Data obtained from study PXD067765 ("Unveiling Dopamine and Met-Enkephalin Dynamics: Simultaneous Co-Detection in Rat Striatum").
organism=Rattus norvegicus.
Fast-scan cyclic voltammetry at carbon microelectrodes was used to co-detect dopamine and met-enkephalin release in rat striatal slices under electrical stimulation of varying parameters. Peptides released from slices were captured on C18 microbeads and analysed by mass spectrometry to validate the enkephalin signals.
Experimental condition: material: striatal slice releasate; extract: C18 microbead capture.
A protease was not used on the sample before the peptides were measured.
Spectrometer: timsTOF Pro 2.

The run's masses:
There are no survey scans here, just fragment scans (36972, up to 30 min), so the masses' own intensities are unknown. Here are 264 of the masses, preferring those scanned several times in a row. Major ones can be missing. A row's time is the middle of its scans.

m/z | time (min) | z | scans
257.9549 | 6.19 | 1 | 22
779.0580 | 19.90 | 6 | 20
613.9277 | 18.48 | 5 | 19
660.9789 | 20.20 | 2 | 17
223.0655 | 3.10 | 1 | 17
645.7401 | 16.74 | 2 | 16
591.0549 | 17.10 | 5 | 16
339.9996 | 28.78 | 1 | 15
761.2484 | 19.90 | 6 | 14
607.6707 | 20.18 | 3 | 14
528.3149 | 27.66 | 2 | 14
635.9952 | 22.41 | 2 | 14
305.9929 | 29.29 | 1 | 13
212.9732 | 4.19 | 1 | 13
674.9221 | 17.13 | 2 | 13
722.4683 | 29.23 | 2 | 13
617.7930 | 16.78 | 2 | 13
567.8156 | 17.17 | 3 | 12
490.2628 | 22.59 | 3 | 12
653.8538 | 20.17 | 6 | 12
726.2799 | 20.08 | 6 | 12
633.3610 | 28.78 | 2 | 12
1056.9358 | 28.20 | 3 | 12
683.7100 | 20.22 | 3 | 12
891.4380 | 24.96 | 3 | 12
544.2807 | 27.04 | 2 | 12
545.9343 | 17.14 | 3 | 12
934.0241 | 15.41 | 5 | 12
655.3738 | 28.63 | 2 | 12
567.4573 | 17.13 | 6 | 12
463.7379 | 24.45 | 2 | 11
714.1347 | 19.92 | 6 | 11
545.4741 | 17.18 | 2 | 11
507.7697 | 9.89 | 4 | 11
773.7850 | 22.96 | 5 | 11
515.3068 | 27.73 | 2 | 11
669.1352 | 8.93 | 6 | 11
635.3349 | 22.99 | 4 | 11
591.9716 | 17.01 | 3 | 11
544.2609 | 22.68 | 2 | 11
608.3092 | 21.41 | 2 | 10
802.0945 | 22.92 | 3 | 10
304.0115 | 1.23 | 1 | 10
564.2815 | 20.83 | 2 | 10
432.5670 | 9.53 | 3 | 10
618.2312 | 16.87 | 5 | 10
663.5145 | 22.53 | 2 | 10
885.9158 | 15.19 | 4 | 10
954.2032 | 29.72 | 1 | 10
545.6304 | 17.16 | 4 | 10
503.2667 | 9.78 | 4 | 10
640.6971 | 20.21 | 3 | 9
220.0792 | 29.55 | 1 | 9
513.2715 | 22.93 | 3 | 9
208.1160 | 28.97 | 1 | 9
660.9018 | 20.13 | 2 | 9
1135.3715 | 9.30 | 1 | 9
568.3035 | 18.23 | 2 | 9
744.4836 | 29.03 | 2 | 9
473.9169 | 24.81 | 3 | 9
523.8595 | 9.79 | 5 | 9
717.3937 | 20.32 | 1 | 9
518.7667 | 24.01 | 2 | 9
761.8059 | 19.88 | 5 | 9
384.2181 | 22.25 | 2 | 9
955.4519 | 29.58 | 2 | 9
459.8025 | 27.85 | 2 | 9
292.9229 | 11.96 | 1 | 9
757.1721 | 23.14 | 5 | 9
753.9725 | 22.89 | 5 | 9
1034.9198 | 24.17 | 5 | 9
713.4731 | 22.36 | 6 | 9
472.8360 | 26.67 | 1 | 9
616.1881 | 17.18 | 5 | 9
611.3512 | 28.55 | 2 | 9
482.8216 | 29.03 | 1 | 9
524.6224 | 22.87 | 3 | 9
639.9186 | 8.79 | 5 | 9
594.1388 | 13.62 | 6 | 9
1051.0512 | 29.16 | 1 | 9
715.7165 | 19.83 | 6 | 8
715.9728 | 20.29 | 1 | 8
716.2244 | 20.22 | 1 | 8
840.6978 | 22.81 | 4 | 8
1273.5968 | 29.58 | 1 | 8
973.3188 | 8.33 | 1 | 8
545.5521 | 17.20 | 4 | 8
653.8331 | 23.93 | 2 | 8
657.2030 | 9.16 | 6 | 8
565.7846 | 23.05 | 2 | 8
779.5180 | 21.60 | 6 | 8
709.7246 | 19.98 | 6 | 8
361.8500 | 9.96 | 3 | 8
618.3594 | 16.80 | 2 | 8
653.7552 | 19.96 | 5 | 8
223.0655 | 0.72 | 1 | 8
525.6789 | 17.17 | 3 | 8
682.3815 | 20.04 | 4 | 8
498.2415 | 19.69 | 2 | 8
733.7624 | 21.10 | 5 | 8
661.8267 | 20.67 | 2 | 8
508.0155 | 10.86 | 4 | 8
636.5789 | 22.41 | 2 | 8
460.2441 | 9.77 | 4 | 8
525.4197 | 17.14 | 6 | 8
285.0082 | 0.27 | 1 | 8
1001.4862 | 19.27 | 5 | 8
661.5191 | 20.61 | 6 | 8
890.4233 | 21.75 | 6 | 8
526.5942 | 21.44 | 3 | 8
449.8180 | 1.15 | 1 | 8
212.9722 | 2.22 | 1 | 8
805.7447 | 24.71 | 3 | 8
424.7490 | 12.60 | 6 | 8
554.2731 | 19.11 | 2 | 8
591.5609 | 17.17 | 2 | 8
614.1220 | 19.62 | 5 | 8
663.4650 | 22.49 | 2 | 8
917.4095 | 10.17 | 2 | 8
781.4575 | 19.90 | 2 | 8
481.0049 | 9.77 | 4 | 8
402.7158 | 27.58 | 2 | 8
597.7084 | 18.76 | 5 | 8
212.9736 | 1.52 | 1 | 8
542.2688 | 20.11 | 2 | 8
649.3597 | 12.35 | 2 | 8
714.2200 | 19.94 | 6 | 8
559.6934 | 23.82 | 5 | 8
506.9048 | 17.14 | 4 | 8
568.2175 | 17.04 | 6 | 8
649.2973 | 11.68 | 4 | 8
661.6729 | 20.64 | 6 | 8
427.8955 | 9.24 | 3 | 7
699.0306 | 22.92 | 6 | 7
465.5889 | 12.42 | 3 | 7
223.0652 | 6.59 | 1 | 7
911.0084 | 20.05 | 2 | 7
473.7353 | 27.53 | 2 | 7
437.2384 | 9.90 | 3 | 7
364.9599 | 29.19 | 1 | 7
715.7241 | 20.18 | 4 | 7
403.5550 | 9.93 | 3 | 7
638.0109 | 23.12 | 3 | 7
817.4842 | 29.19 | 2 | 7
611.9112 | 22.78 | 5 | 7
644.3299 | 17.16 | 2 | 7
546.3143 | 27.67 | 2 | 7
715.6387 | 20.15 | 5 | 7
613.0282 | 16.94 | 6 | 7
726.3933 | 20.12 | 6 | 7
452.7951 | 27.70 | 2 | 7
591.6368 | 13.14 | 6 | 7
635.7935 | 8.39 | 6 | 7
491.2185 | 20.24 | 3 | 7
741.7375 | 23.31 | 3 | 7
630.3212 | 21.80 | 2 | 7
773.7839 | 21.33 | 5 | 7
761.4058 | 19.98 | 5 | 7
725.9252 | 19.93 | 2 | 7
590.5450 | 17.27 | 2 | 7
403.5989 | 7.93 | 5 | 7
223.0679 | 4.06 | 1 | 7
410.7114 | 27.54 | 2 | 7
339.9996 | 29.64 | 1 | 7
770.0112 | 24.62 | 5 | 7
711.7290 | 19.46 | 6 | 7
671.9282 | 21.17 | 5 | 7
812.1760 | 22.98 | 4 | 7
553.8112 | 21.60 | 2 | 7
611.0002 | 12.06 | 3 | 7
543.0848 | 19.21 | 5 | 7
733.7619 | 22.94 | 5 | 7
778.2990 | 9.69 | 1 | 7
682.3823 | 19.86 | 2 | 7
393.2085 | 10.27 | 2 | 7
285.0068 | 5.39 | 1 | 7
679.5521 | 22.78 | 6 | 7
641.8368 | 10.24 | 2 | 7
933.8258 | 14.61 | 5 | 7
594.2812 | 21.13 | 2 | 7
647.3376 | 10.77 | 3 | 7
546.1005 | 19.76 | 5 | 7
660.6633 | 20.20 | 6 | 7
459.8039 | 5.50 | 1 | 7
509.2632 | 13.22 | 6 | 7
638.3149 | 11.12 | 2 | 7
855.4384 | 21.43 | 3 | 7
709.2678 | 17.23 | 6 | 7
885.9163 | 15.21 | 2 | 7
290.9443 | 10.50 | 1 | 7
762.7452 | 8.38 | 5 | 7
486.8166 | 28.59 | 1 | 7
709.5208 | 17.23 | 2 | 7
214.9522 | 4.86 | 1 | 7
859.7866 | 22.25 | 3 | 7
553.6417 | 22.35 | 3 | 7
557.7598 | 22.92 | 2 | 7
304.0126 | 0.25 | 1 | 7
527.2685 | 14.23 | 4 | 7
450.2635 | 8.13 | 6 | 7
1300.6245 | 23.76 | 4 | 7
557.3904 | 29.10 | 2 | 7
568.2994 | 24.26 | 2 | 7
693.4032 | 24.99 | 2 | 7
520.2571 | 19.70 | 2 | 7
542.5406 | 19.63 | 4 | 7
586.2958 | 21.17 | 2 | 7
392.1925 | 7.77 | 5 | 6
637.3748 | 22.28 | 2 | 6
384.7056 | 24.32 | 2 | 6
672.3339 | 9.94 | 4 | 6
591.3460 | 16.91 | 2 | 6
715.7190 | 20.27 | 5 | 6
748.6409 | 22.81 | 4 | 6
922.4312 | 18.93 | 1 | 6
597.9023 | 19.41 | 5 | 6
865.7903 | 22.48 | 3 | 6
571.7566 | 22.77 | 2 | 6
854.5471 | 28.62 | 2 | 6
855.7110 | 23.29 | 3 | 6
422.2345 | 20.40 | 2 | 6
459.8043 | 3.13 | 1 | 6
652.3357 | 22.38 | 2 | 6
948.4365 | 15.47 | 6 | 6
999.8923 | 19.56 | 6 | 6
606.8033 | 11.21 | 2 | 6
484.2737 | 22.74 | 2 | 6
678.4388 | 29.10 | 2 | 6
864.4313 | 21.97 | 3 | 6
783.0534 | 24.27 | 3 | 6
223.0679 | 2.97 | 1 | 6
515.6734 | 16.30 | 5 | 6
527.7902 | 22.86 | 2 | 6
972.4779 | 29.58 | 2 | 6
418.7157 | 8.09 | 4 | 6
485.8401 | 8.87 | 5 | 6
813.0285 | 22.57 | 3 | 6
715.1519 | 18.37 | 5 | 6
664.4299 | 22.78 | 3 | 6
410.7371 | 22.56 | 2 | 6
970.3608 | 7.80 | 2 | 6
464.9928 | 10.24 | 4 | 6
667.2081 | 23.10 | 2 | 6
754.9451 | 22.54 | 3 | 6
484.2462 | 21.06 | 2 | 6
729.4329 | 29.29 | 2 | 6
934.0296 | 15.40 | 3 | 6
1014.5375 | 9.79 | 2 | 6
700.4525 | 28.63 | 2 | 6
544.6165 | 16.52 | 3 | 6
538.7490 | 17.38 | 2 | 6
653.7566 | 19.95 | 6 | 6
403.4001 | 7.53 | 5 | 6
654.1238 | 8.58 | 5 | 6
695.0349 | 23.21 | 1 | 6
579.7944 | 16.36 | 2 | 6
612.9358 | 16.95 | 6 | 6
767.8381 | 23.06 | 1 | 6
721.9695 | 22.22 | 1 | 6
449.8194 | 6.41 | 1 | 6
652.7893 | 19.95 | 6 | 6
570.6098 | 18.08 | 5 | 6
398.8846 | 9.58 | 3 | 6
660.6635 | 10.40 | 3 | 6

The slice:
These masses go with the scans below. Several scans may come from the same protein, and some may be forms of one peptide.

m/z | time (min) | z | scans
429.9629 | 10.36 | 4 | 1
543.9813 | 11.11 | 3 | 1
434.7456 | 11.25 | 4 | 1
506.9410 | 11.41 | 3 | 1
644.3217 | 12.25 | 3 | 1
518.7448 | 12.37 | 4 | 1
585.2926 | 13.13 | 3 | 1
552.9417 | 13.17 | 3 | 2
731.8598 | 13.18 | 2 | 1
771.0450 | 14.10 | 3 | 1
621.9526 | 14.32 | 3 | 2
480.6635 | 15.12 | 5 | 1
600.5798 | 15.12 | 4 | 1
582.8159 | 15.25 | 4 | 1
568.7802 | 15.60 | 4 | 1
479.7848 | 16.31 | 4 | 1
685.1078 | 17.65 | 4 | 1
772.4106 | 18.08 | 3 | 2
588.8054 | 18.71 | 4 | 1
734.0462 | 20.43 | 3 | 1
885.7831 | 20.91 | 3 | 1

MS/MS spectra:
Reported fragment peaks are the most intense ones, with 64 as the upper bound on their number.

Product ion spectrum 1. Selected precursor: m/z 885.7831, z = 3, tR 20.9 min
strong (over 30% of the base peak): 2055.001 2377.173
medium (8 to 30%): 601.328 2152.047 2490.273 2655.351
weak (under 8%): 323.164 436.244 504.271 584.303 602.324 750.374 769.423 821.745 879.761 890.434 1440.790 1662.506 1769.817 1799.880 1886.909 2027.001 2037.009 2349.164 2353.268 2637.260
Ions assigned: y4 (504.271) | y5 +P (601.328) | y7 +PA (769.423) | b13 (1440.790) | b16 +EDD (1799.880) | b17 +S (1886.909) | b19 +PA (2055.001) | b20 +P (2152.047) | b22 +PQ (2377.173) | b23 +L (2490.273) | y5-NH3 (584.303) | y18-NH3 (2027.001) | b19-H2O (2037.009) | a22 (2349.164) | prec-H2O 3+ (879.761) | prec (2655.351) | internal PPQ (323.164) | y5 iso1 (602.324)
Candidates, best first:
- SPAAERIRFILGEEDDSPAPPQLF, probability 0.90

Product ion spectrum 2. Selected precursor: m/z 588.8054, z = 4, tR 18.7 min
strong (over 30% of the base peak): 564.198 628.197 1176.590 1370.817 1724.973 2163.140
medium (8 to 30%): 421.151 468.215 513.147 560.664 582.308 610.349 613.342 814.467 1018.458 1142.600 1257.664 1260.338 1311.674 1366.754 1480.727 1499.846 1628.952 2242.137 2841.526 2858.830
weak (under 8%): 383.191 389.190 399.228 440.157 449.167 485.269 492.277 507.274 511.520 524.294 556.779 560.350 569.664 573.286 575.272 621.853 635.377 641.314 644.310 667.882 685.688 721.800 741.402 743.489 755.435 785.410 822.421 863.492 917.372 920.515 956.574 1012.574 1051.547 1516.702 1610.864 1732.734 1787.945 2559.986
Ions assigned: y12 (1370.817) | y13 +E (1499.846) | y14 2+ +K (814.467) | y15 +P (1724.973) | y16 2+ +D (920.515) | y19 +EGH (2163.140) | b5 (628.197) | b4-CH4SO (449.167) | b5-CH4SO (564.198) | prec 2+ (1176.590)
Candidates, best first:
- (+42.01)-M(+15.99)EGHDPKEPEQLRKLFIGGL, probability 0.90

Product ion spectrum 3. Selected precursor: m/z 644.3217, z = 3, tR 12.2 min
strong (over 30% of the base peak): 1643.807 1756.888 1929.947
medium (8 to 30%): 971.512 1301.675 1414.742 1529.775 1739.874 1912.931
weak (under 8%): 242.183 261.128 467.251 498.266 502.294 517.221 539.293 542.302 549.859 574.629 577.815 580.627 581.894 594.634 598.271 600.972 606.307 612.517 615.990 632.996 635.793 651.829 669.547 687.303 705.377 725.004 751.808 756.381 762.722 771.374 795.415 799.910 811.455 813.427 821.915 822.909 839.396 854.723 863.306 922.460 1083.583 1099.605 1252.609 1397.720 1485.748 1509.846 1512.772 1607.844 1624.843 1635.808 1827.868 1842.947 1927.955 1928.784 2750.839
Ions assigned: y4 (502.294) | y8 (971.512) | y9 +K (1099.605) | y11 +SD (1301.675) | y12 +I (1414.742) | y13 +D (1529.775) | y14 +N (1643.807) | y15 +L (1756.888) | y16 2+ +S (922.460) | b5 (517.221) | y12-NH3 (1397.720) | y13-H2O 2+ (756.381) | y15-NH3 (1739.874) | internal LK (242.183) | internal PEKDQ (598.271)
Candidates, best first:
- SSLNDISDKPEKDQLKN, probability 0.99

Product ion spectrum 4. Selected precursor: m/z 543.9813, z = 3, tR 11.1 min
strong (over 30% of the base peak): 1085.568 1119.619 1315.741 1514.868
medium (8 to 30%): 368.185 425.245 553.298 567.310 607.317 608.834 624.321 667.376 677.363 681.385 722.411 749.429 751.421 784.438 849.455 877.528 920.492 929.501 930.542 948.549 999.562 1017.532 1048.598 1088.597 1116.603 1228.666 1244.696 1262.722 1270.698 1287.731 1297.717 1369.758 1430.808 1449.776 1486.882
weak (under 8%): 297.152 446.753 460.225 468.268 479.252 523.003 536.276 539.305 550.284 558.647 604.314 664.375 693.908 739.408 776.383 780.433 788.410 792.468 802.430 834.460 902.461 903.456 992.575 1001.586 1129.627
Ions assigned: y13 (1262.722) | y14 2+ +A (667.376) | y15 +P (1430.808) | y16 2+ +A (751.421) | b6 (567.310) | b7 +P (664.375) | b8 +K (792.468) | b9 2+ +G (425.245) | b11 +AQ (1048.598) | b12 +A (1119.619) | b13 2+ +P (608.834) | b14 +V (1315.741) | b15 2+ +K (722.411) | b16 +A (1514.868) | b5-NH3 (479.252) | b6-NH3 (550.284) | b14-H2O (1297.717) | b16-NH3 2+ (749.429) | a14 (1287.731) | a16 (1486.882) | internal PAQ (297.152) | internal APAQ (368.185) | internal PKGAQA (553.298)
Candidates, best first:
- KAPAQAPKGAQAPVKAP, probability 0.99

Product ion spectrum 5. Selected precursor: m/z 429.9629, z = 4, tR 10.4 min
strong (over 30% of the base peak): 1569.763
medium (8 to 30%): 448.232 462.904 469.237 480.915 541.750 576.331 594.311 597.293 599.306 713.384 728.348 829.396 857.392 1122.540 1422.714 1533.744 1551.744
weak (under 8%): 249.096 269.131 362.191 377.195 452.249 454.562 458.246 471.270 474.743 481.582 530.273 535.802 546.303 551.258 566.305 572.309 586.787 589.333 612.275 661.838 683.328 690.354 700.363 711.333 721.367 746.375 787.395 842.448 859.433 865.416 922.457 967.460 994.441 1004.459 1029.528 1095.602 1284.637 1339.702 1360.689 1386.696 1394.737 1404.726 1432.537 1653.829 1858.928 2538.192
Ions assigned: y3 +KTE (377.195) | y4 +A (448.232) | y5 +K (576.331) | y6 +H (713.384) | y7 +E (842.448) | y11 (1284.637) | y12 3+ +R (480.915) | b4 (546.303) | b6 +AE (746.375) | b8 +EE (1004.459) | b13 (1569.763) | y9-H2O 2+ (541.750) | y12-H2O (1422.714) | b5-H2O (599.306) | b6-H2O (728.348) | b7-H2O (857.392) | b11-H2O 2+ (661.838) | b13-H2O (1551.744)
Candidates, best first:
- FERLAEEEHKAKTE, probability 0.99

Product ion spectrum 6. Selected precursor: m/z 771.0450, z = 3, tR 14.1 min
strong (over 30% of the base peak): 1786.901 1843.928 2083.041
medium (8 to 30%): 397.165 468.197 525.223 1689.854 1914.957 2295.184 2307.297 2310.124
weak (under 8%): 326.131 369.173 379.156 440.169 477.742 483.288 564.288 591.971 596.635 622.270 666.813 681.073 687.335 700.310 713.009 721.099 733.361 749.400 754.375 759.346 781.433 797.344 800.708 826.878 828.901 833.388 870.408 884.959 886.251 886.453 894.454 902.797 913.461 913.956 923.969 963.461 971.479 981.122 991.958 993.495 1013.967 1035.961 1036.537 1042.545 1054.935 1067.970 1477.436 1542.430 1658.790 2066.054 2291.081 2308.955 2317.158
Ions assigned: y15 (1689.854) | y16 +P (1786.901) | y17 +G (1843.928) | y18 +A (1914.957) | y19 2+ +A (993.495) | y20 +P (2083.041) | y21 3+ +D (733.361) | b3 +(+42.01)-ADP (326.131) | b4 +A (397.165) | b5 +A (468.197) | b6 +G (525.223) | b7 +P (622.270) | y16-H2O 2+ (884.959) | y17-H2O 2+ (913.461) | y17-NH3 2+ (913.956) | y20-NH3 (2066.054) | b4-H2O (379.156) | a4 (369.173)
Candidates, best first:
- (+42.01)-ADPAAGPPPSEGEESTVRFARK, probability 0.90

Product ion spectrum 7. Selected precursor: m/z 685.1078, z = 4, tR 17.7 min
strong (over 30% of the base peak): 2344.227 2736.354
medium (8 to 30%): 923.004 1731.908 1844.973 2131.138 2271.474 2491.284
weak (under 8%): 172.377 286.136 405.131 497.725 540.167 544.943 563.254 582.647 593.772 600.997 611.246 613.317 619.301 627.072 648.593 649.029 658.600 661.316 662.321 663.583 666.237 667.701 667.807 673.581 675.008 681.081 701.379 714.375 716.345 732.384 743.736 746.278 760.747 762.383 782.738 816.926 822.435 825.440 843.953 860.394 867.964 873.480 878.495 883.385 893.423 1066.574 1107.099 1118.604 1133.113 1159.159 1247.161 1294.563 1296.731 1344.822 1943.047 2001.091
Ions assigned: y8 (893.423) | b14 2+ (816.926) | b15 +V (1731.908) | b16 +L (1844.973) | b16 2+ (923.004) | b18 +VG (2001.091) | b18 3+ (667.701) | b20 3+ +EV (743.736) | b21 +D (2344.227) | b22 +F (2491.284) | b11-CH4SO (1296.731) | internal VGE (286.136)
Candidates, best first:
- KFM(+15.99)KKLPRDAEASNVLVGEVDFLD, probability 0.70
- none of these, probability 0.30

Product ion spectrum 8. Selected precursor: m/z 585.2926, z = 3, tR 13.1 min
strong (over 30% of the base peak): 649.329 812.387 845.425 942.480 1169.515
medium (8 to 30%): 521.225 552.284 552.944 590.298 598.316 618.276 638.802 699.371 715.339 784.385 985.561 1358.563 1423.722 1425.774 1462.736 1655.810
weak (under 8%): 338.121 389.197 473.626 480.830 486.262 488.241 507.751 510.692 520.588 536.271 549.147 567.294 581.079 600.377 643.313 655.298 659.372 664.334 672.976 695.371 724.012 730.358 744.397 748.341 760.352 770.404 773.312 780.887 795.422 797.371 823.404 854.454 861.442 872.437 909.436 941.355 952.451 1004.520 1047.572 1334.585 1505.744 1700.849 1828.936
Ions assigned: y7 (845.425) | y8 +P (942.480) | y12 3+ (488.241) | y13 3+ +P (520.588) | y14 3+ +P (552.944) | b5 (486.262) | b6 +Y (649.329) | b7 +Y (812.387) | b8 +P (909.436) | y6-H2O (730.358) | a7 (784.385) | internal PPYY (521.225) | internal PEDKK (598.316) | internal PPPYY (618.276) | internal PPEDKK (695.371) | internal PPPPYY (715.339)
Candidates, best first:
- PPPPPYYPPEDKKTQ, probability 0.90

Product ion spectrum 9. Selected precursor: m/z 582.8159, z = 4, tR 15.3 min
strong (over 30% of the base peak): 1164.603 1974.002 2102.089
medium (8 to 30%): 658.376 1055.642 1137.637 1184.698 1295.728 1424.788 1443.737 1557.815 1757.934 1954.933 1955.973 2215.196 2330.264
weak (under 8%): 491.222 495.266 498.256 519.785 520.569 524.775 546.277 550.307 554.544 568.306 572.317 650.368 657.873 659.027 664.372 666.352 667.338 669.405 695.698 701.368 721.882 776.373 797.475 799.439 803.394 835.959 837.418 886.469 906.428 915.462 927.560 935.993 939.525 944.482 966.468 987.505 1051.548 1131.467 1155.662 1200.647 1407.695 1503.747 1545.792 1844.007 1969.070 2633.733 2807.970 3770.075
Ions assigned: y7 (927.560) | y8 +K (1055.642) | y9 +E (1184.698) | y11 2+ +EE (721.882) | y12 +D (1557.815) | y13 2+ +L (835.959) | y14 +S (1757.934) | y16 +SE (1974.002) | y16 2+ (987.505) | y17 +K (2102.089) | y17 2+ (1051.548) | y18 +L (2215.196) | y18 4+ (554.544) | b6 (658.376) | b8 +LD (886.469) | b12 2+ (701.368) | y6-NH3 (797.475) | y10-H2O (1295.728) | y11-H2O (1424.788) | y16-H2O (1955.973)
Candidates, best first:
- ILKSESLDEEEKLELQRRL, probability 0.99

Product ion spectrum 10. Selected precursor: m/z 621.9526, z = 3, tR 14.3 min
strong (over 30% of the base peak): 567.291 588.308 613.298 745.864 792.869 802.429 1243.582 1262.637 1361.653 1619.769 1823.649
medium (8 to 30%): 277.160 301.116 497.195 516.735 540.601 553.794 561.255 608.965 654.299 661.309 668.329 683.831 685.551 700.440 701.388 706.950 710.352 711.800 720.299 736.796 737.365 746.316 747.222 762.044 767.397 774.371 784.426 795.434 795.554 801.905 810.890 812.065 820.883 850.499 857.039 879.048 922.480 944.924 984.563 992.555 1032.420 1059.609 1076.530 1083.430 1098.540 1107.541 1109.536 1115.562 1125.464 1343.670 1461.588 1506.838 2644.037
Ions assigned: y5 (588.308) | y6 +I (701.388) | y7 +T (802.429) | y9 +HH (1076.530) | y10 2+ +G (567.291) | y11 +E (1262.637) | y12 +V (1361.653) | y13 2+ +E (745.864) | y14 +E (1619.769) | b12 2+ (720.299) | y7-H2O (784.426) | y10-H2O (1115.562) | y12-H2O (1343.670)
Candidates, best first:
- DEEEVEGHHTIYIGVH, probability 0.99

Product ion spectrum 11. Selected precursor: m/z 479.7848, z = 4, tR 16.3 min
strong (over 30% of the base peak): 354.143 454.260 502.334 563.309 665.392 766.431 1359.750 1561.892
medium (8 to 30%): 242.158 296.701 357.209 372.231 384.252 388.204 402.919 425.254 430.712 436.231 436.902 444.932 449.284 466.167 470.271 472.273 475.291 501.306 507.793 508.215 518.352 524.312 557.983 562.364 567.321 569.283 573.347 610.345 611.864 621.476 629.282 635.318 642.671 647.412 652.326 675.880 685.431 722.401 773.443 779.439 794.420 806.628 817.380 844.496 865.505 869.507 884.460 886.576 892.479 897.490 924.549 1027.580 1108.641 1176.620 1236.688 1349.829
Ions assigned: y4 (502.334) | y5 +Y (665.392) | y6 +T (766.431) | y7 +V (865.505) | y9 +DK (1108.641) | y10 +K (1236.688) | y11 +L (1349.829) | y13 +PD (1561.892) | b10 3+ (384.252) | b12 3+ +TY (472.273) | y5-H2O (647.412) | y10-NH3 2+ (610.345) | prec-H2O 4+ (475.291) | internal DLK (357.209) | internal LKPD (454.260) | internal PDLKD (569.283)
Candidates, best first:
- LLKPDLKDKVTYTLLR, probability 0.99

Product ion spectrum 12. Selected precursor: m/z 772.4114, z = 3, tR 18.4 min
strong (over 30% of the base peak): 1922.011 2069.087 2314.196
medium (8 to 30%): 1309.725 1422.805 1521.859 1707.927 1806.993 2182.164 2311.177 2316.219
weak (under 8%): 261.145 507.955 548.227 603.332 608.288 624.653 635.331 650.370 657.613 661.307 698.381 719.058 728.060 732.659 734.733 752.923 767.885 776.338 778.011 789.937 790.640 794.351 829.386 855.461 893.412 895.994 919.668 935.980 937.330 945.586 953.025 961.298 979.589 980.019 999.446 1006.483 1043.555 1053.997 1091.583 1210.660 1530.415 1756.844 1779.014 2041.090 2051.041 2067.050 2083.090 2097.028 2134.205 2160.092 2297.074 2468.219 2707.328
Ions assigned: y5 (608.288) | y7 +GE (794.351) | y8 +V (893.412) | y9 +L (1006.483) | b11 (1210.660) | b12 +V (1309.725) | b13 +L (1422.805) | b14 +V (1521.859) | b15 2+ +G (789.937) | b16 +E (1707.927) | b17 +V (1806.993) | b18 +D (1922.011) | b19 +F (2069.087) | b20 +L (2182.164) | b20 2+ (1091.583) | y7-H2O (776.338) | b14-NH3 2+ (752.923) | b18-NH3 2+ (953.025) | b19-H2O (2051.041) | a17 (1779.014) | a19 (2041.090)
Candidates, best first:
- KKLPRDAEASNVLVGEVDFLD, probability 0.99

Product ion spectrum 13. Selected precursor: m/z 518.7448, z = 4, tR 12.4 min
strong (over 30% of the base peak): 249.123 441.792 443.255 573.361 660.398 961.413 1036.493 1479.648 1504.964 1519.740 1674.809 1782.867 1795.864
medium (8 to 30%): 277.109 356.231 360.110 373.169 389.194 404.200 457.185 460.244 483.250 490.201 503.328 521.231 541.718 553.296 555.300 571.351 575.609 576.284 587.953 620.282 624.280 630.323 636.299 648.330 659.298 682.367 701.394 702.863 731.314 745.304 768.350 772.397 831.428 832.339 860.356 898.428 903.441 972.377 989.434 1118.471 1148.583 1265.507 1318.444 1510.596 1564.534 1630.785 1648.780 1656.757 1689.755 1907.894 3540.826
Ions assigned: y6 (573.361) | y7 +S (660.398) | y13 2+ (702.863) | y14 +D (1519.740) | y15 +E (1648.780) | y16 +F (1795.864) | y16 2+ (898.428) | b2 +FE (277.109) | y8-NH3 (772.397) | y15-H2O (1630.785) | y17-NH3 (1907.894) | b10-H2O (1265.507) | a2 (249.123) | prec 2+ (1036.493) | internal AGKV (356.231) | internal EDK (373.169)
Candidates, best first:
- FEFEDKKEDDESAGKVKA, probability 0.90

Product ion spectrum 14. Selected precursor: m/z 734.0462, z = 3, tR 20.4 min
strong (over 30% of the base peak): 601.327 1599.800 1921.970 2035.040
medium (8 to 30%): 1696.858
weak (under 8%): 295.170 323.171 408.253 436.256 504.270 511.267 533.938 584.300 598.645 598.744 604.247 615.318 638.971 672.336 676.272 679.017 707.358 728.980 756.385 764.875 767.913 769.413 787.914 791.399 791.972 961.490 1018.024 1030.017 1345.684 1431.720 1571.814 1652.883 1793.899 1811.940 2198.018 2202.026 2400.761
Compared with scan 1, the neutral mass is about 455.21 Da lighter. Recurring here: scan 1's y4, y5 and y7. Moved by the same mass: that scan's b17 to 1431.720 (b12 here), b19 to 1599.800 (b14 here), b20 to 1696.858 (b15 here), b22 to 1921.970 (b17 here), b23 to 2035.040 (b18 here).
Ions assigned: y4 (504.270) | y5 +P (601.327) | y7 +PA (769.413) | b10 2+ (615.318) | b12 +DS (1431.720) | b13 2+ +P (764.875) | b14 +A (1599.800) | b15 +P (1696.858) | b16 +P (1793.899) | b17 +Q (1921.970) | b17 2+ (961.490) | b18 +L (2035.040) | b18 2+ (1018.024) | y5-NH3 (584.300) | b12-H2O 2+ (707.358) | b13-NH3 2+ (756.385) | b14-H2O 2+ (791.399) | a14 (1571.814) | internal PPQ (323.171) | internal PPQL (436.256)
Candidates, best first:
- RIRFILGEEDDSPAPPQLF, probability 0.90

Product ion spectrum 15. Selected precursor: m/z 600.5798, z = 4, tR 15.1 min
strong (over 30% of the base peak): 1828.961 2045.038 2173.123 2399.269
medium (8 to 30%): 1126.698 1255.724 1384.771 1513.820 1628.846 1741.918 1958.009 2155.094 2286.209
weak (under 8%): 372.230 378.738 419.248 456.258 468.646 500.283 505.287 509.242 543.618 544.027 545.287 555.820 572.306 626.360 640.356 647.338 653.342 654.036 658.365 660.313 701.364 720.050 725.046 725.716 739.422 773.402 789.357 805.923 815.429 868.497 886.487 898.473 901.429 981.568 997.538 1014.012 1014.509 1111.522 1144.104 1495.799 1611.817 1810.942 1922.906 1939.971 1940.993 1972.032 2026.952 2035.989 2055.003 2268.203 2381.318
Against scan 9, the neutral mass is about 71.06 Da heavier. The peaks in common include that scan's b6, b8 and b12 2+. Moved by the same mass: that scan's y8 to 1126.698 (y9 here), y12 to 1628.846 (y13 here), y14 to 1828.961 (y15 here), y16 to 2045.038 (y17 here), y17 to 2173.123 (y18 here).
Ions assigned: y6 2+ (378.738) | y9 +KLE (1126.698) | y10 +E (1255.724) | y10 3+ (419.248) | y11 +E (1384.771) | y12 +E (1513.820) | y12 3+ (505.287) | y13 +D (1628.846) | y13 3+ (543.618) | y14 +L (1741.918) | y15 +S (1828.961) | y16 +E (1958.009) | y16 3+ (653.342) | y17 +S (2045.038) | y18 +K (2173.123) | y18 3+ (725.046) | y19 +L (2286.209) | y19 4+ (572.306) | b6 (658.365) | b8 +LD (886.487) | b12 2+ (701.364) | y5-NH3 (626.360) | y8-NH3 (981.568) | y12-H2O (1495.799) | y13-NH3 (1611.817) | y13-H2O 2+ (805.923) | y15-H2O (1810.942) | y16-H2O (1939.971) | y16-NH3 (1940.993) | y17-H2O 2+ (1014.012) | y17-NH3 2+ (1014.509) | y18-H2O (2155.094) | y19-H2O (2268.203) | b6-H2O (640.356) | b9-H2O (997.538) | prec (2399.269)
Candidates, best first:
- ILKSESLDEEEKLELQRRLA, probability 0.99

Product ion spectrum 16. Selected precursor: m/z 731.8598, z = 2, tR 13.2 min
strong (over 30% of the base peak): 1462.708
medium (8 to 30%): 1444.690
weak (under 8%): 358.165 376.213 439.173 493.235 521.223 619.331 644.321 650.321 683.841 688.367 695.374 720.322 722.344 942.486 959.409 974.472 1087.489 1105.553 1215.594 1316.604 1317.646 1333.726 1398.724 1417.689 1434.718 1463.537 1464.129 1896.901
Ions assigned: y3 +KTQ (376.213) | y5 +DK (619.331) | y8 +PPE (942.486) | y9 +Y (1105.553) | b3 +PPY (358.165) | b4 +Y (521.223) | b8 (959.409) | b9 +K (1087.489) | b10 +K (1215.594) | b11 +T (1316.604) | b11-NH3 2+ (650.321) | a4 (493.235) | prec (1462.708)
Candidates, best first:
- PPYYPPEDKKTQ, probability 0.99

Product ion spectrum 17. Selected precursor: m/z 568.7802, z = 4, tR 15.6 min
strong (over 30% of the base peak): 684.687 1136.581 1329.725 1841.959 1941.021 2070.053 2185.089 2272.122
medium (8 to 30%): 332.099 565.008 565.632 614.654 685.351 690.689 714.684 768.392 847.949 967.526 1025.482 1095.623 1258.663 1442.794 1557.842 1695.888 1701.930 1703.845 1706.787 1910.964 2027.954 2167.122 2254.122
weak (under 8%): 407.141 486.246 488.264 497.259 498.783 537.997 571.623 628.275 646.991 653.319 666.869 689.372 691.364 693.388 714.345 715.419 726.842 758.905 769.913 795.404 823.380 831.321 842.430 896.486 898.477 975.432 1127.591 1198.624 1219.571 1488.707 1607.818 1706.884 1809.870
Ions assigned: y4 (497.259) | y6 +DR (768.392) | y7 +K (896.486) | y8 +A (967.526) | y9 +K (1095.623) | y10 +Y (1258.663) | y11 +A (1329.725) | y12 +I (1442.794) | y13 +D (1557.842) | y14 2+ +H (847.949) | y14 3+ (565.632) | y15 +F (1841.959) | y15 3+ (614.654) | y16 +V (1941.021) | y17 +E (2070.053) | y17 3+ (690.689) | y18 +D (2185.089) | b3 +SDE (332.099) | b17 (2027.954) | b18 3+ +L (714.345) | prec (2272.122) | b18 3+ iso1 (714.684)
Candidates, best first:
- SDEVFHDIAYKAKDRHDLI, probability 0.99

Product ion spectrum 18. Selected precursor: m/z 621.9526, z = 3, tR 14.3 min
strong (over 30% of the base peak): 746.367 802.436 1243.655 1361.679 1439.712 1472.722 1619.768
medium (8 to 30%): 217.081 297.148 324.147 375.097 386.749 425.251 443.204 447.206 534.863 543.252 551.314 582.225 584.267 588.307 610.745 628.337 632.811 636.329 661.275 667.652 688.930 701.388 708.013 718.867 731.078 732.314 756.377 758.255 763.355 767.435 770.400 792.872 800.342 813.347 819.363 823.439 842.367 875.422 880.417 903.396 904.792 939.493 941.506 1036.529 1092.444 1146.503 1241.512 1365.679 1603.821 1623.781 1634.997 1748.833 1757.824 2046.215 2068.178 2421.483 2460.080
The same precursor as scan 10 and at about the same time. Shared peaks include that scan's y5, y6, y7, y12 and y14.
Ions assigned: y4 (425.251) | y5 +Y (588.307) | y6 +I (701.388) | y7 +T (802.436) | y8 +H (939.493) | y12 (1361.679) | y14 +EE (1619.768) | b10 2+ (582.225) | y13-H2O (1472.722) | a2 (217.081)
Candidates, best first:
- DEEEVEGHHTIYIGVH, probability 0.99

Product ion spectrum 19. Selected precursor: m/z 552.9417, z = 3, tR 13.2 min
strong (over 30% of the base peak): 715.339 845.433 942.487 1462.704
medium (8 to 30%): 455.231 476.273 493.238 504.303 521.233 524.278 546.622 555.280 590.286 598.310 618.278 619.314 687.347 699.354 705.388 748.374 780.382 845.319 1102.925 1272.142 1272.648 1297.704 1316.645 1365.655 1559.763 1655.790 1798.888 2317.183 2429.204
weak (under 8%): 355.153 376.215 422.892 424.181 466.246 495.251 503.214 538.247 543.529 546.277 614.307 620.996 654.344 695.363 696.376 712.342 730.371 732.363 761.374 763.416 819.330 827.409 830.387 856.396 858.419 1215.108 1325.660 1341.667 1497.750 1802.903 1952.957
Compared with scan 8, this peptide measures about 97.05 Da lighter. Shared peaks include that scan's y7 and y8. Moved by the same mass: scan 8's b7 to 715.339 (b6 here).
Ions assigned: y3 +KTQ (376.215) | y4 +K (504.303) | y6 +ED (748.374) | y7 +P (845.433) | y8 +P (942.487) | y11 +PYY (1365.655) | y12 +P (1462.704) | y13 +P (1559.763) | y13 2+ (780.382) | b6 (715.339) | y6-H2O (730.371) | y7-H2O (827.409) | a6 (687.347) | internal PYY (424.181) | internal PPPY (455.231) | internal PPYY (521.233) | internal PEDKK (598.310) | internal PPPYY (618.278) | internal PPEDKK (695.363) | internal PEDKKT (699.354) | internal PPEDKK iso1 (696.376)
Candidates, best first:
- PPPPYYPPEDKKTQ, probability 0.99

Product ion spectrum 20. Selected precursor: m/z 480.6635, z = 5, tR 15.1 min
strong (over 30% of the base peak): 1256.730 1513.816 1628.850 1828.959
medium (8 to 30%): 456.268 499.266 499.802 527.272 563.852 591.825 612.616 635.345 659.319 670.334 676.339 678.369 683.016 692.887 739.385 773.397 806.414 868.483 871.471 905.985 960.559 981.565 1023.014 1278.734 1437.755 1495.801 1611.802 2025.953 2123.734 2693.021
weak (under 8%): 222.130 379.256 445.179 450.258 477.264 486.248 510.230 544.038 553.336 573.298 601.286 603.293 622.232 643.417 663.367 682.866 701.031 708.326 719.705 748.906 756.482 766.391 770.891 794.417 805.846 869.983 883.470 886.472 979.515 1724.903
The same neutral mass as scan 15, at another charge and at about the same time. Shared peaks include scan 15's b8, y12, y13 and y15.
Ions assigned: y5 (643.417) | y6 +L (756.482) | y8 2+ +LE (499.802) | y9 2+ +K (563.852) | y11 2+ +EE (692.887) | y12 +E (1513.816) | y13 +D (1628.850) | y14 2+ +L (871.471) | y15 +S (1828.959) | y16 2+ +E (979.515) | y17 2+ +S (1023.014) | b8 (886.472) | y8-NH3 (981.565) | y12-H2O (1495.801) | y13-NH3 (1611.802) | y13-NH3 2+ (806.414) | y14-NH3 (1724.903) | y15-H2O 2+ (905.985) | b5-H2O (553.336) | b8-H2O (868.483) | b9-H2O 2+ (499.266) | b13-H2O 2+ (748.906) | prec-NH3 5+ (477.264)
Candidates, best first:
- ILKSESLDEEEKLELQRRLA, probability 0.99

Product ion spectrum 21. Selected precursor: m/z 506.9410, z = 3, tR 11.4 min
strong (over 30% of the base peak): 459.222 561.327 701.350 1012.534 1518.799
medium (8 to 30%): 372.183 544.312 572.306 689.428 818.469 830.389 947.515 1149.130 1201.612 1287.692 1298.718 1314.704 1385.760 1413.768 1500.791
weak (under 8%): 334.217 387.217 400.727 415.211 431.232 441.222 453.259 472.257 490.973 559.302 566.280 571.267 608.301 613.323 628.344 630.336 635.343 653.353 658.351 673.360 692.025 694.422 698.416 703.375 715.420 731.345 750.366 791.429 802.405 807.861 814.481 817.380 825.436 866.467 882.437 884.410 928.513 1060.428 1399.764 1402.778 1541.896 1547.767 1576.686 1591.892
Ions assigned: y5 (561.327) | y6 +K (689.428) | y7 +E (818.469) | y8 +E (947.515) | b4 (459.222) | b5 +L (572.306) | b6 +E (701.350) | b7 +E (830.389) | b10 +KSR (1201.612) | b11 +L (1314.704) | b12 +V (1413.768) | y5-NH3 (544.312) | y7-H2O 2+ (400.727) | y12-NH3 2+ (673.360) | b4-H2O (441.222) | a4 (431.232) | a7 (802.405) | a12 (1385.760) | prec (1518.799)
Candidates, best first:
- RTNSLEEKSRLVS, probability 0.99

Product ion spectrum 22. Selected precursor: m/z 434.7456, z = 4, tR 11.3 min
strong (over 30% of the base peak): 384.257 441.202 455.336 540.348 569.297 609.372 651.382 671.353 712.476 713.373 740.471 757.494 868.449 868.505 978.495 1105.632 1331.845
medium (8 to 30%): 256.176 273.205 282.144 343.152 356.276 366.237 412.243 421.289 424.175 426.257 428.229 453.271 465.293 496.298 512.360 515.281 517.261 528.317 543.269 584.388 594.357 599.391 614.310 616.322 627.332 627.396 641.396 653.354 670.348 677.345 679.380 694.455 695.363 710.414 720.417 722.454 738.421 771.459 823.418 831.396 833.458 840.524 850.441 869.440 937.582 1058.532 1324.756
Ions assigned: y4 (441.202) | y5 +K (569.297) | y6 +T (670.348) | y8 +PT (868.449) | y12 2+ (627.332) | b2 +RV (256.176) | b3 +K (384.257) | b5 +VG (540.348) | b6 +S (627.396) | b7 +L (740.471) | b8 +Q (868.505) | y8-H2O (850.441) | y9-H2O (978.495) | b6-H2O (609.372) | b7-H2O (722.454) | b8-NH3 2+ (426.257) | a3 (356.276) | a5 (512.360) | a6 (599.391) | a7 (712.476) | a8 (840.524) | internal PTTKD (543.269) | internal PTTKDA (614.310) | y8 iso1 (869.440)
Candidates, best first:
- RVKVGSLQPTTKDAVH, probability 0.99

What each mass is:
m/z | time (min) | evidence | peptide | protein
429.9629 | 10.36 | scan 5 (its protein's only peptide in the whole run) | FERLAEEEHKAKTE | Fkbp4 (rests on one peptide)
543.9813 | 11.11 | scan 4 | KAPAQAPKGAQAPVKAP | Rpl29
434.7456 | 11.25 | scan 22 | RVKVGSLQPTTKDAVH | Lrrc7
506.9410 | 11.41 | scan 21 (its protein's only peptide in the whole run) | RTNSLEEKSRLVS | Gad1 (rests on one peptide)
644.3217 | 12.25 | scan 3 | SSLNDISDKPEKDQLKN | Slc4a4
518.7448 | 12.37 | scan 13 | FEFEDKKEDDESAGKVKA | Lrrc7
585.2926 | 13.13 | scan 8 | PPPPPYYPPEDKKTQ | Wbp2
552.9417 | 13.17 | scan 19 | PPPPYYPPEDKKTQ | Wbp2
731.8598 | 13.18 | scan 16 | PPYYPPEDKKTQ | Wbp2
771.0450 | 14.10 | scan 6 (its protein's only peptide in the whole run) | (+42.01)-ADPAAGPPPSEGEESTVRFARK | Prkcb (rests on one peptide)
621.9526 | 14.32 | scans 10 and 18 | DEEEVEGHHTIYIGVH | Slc4a4
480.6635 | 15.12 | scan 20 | ILKSESLDEEEKLELQRRLA | Arpp21
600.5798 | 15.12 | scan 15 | ILKSESLDEEEKLELQRRLA | Arpp21
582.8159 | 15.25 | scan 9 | ILKSESLDEEEKLELQRRL | Arpp21
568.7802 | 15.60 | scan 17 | SDEVFHDIAYKAKDRHDLI | Slc4a4
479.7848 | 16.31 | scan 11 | LLKPDLKDKVTYTLLR | Slc4a4
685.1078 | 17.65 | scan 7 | KFM(+15.99)KKLPRDAEASNVLVGEVDFLD (uncertain) | Slc4a4, if the peptide is right
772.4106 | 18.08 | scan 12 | KKLPRDAEASNVLVGEVDFLD | Slc4a4
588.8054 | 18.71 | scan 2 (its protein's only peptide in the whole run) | (+42.01)-M(+15.99)EGHDPKEPEQLRKLFIGGL | Heterogeneous nuclear ribonucleoprotein A3-like (A0ABK0LMP4) (rests on one peptide)
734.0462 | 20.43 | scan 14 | RIRFILGEEDDSPAPPQLF | Slc4a4
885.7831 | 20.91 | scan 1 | SPAAERIRFILGEEDDSPAPPQLF | Slc4a4

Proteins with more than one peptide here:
- Scans 1, 3, 10, 11, 12, 14, 17 and 18: 7 peptides of Electrogenic sodium bicarbonate cotransporter 1 (Slc4a4, Q9JI66). These scans cover residues 19-34, 86-109, 195-210, 256-272, 276-296 and 349-367 of its 1079 residues. Scan 7 may belong here too.
- Scans 8, 16 and 19: 3 peptides of WW domain-binding protein 2 (Wbp2, Q8R478). These scans cover residues 248-262 of its 262 residues.
- Scans 9, 15 and 20: 2 peptides of cAMP regulated phosphoprotein 21 (Arpp21, A0A0G2JVX9). These scans cover residues 27-46 of its 844 residues.
- Scans 13 and 22: 2 peptides of Leucine-rich repeat-containing protein 7 (Lrrc7, P70587). These scans cover residues 461-478 and 703-718 of its 1490 residues.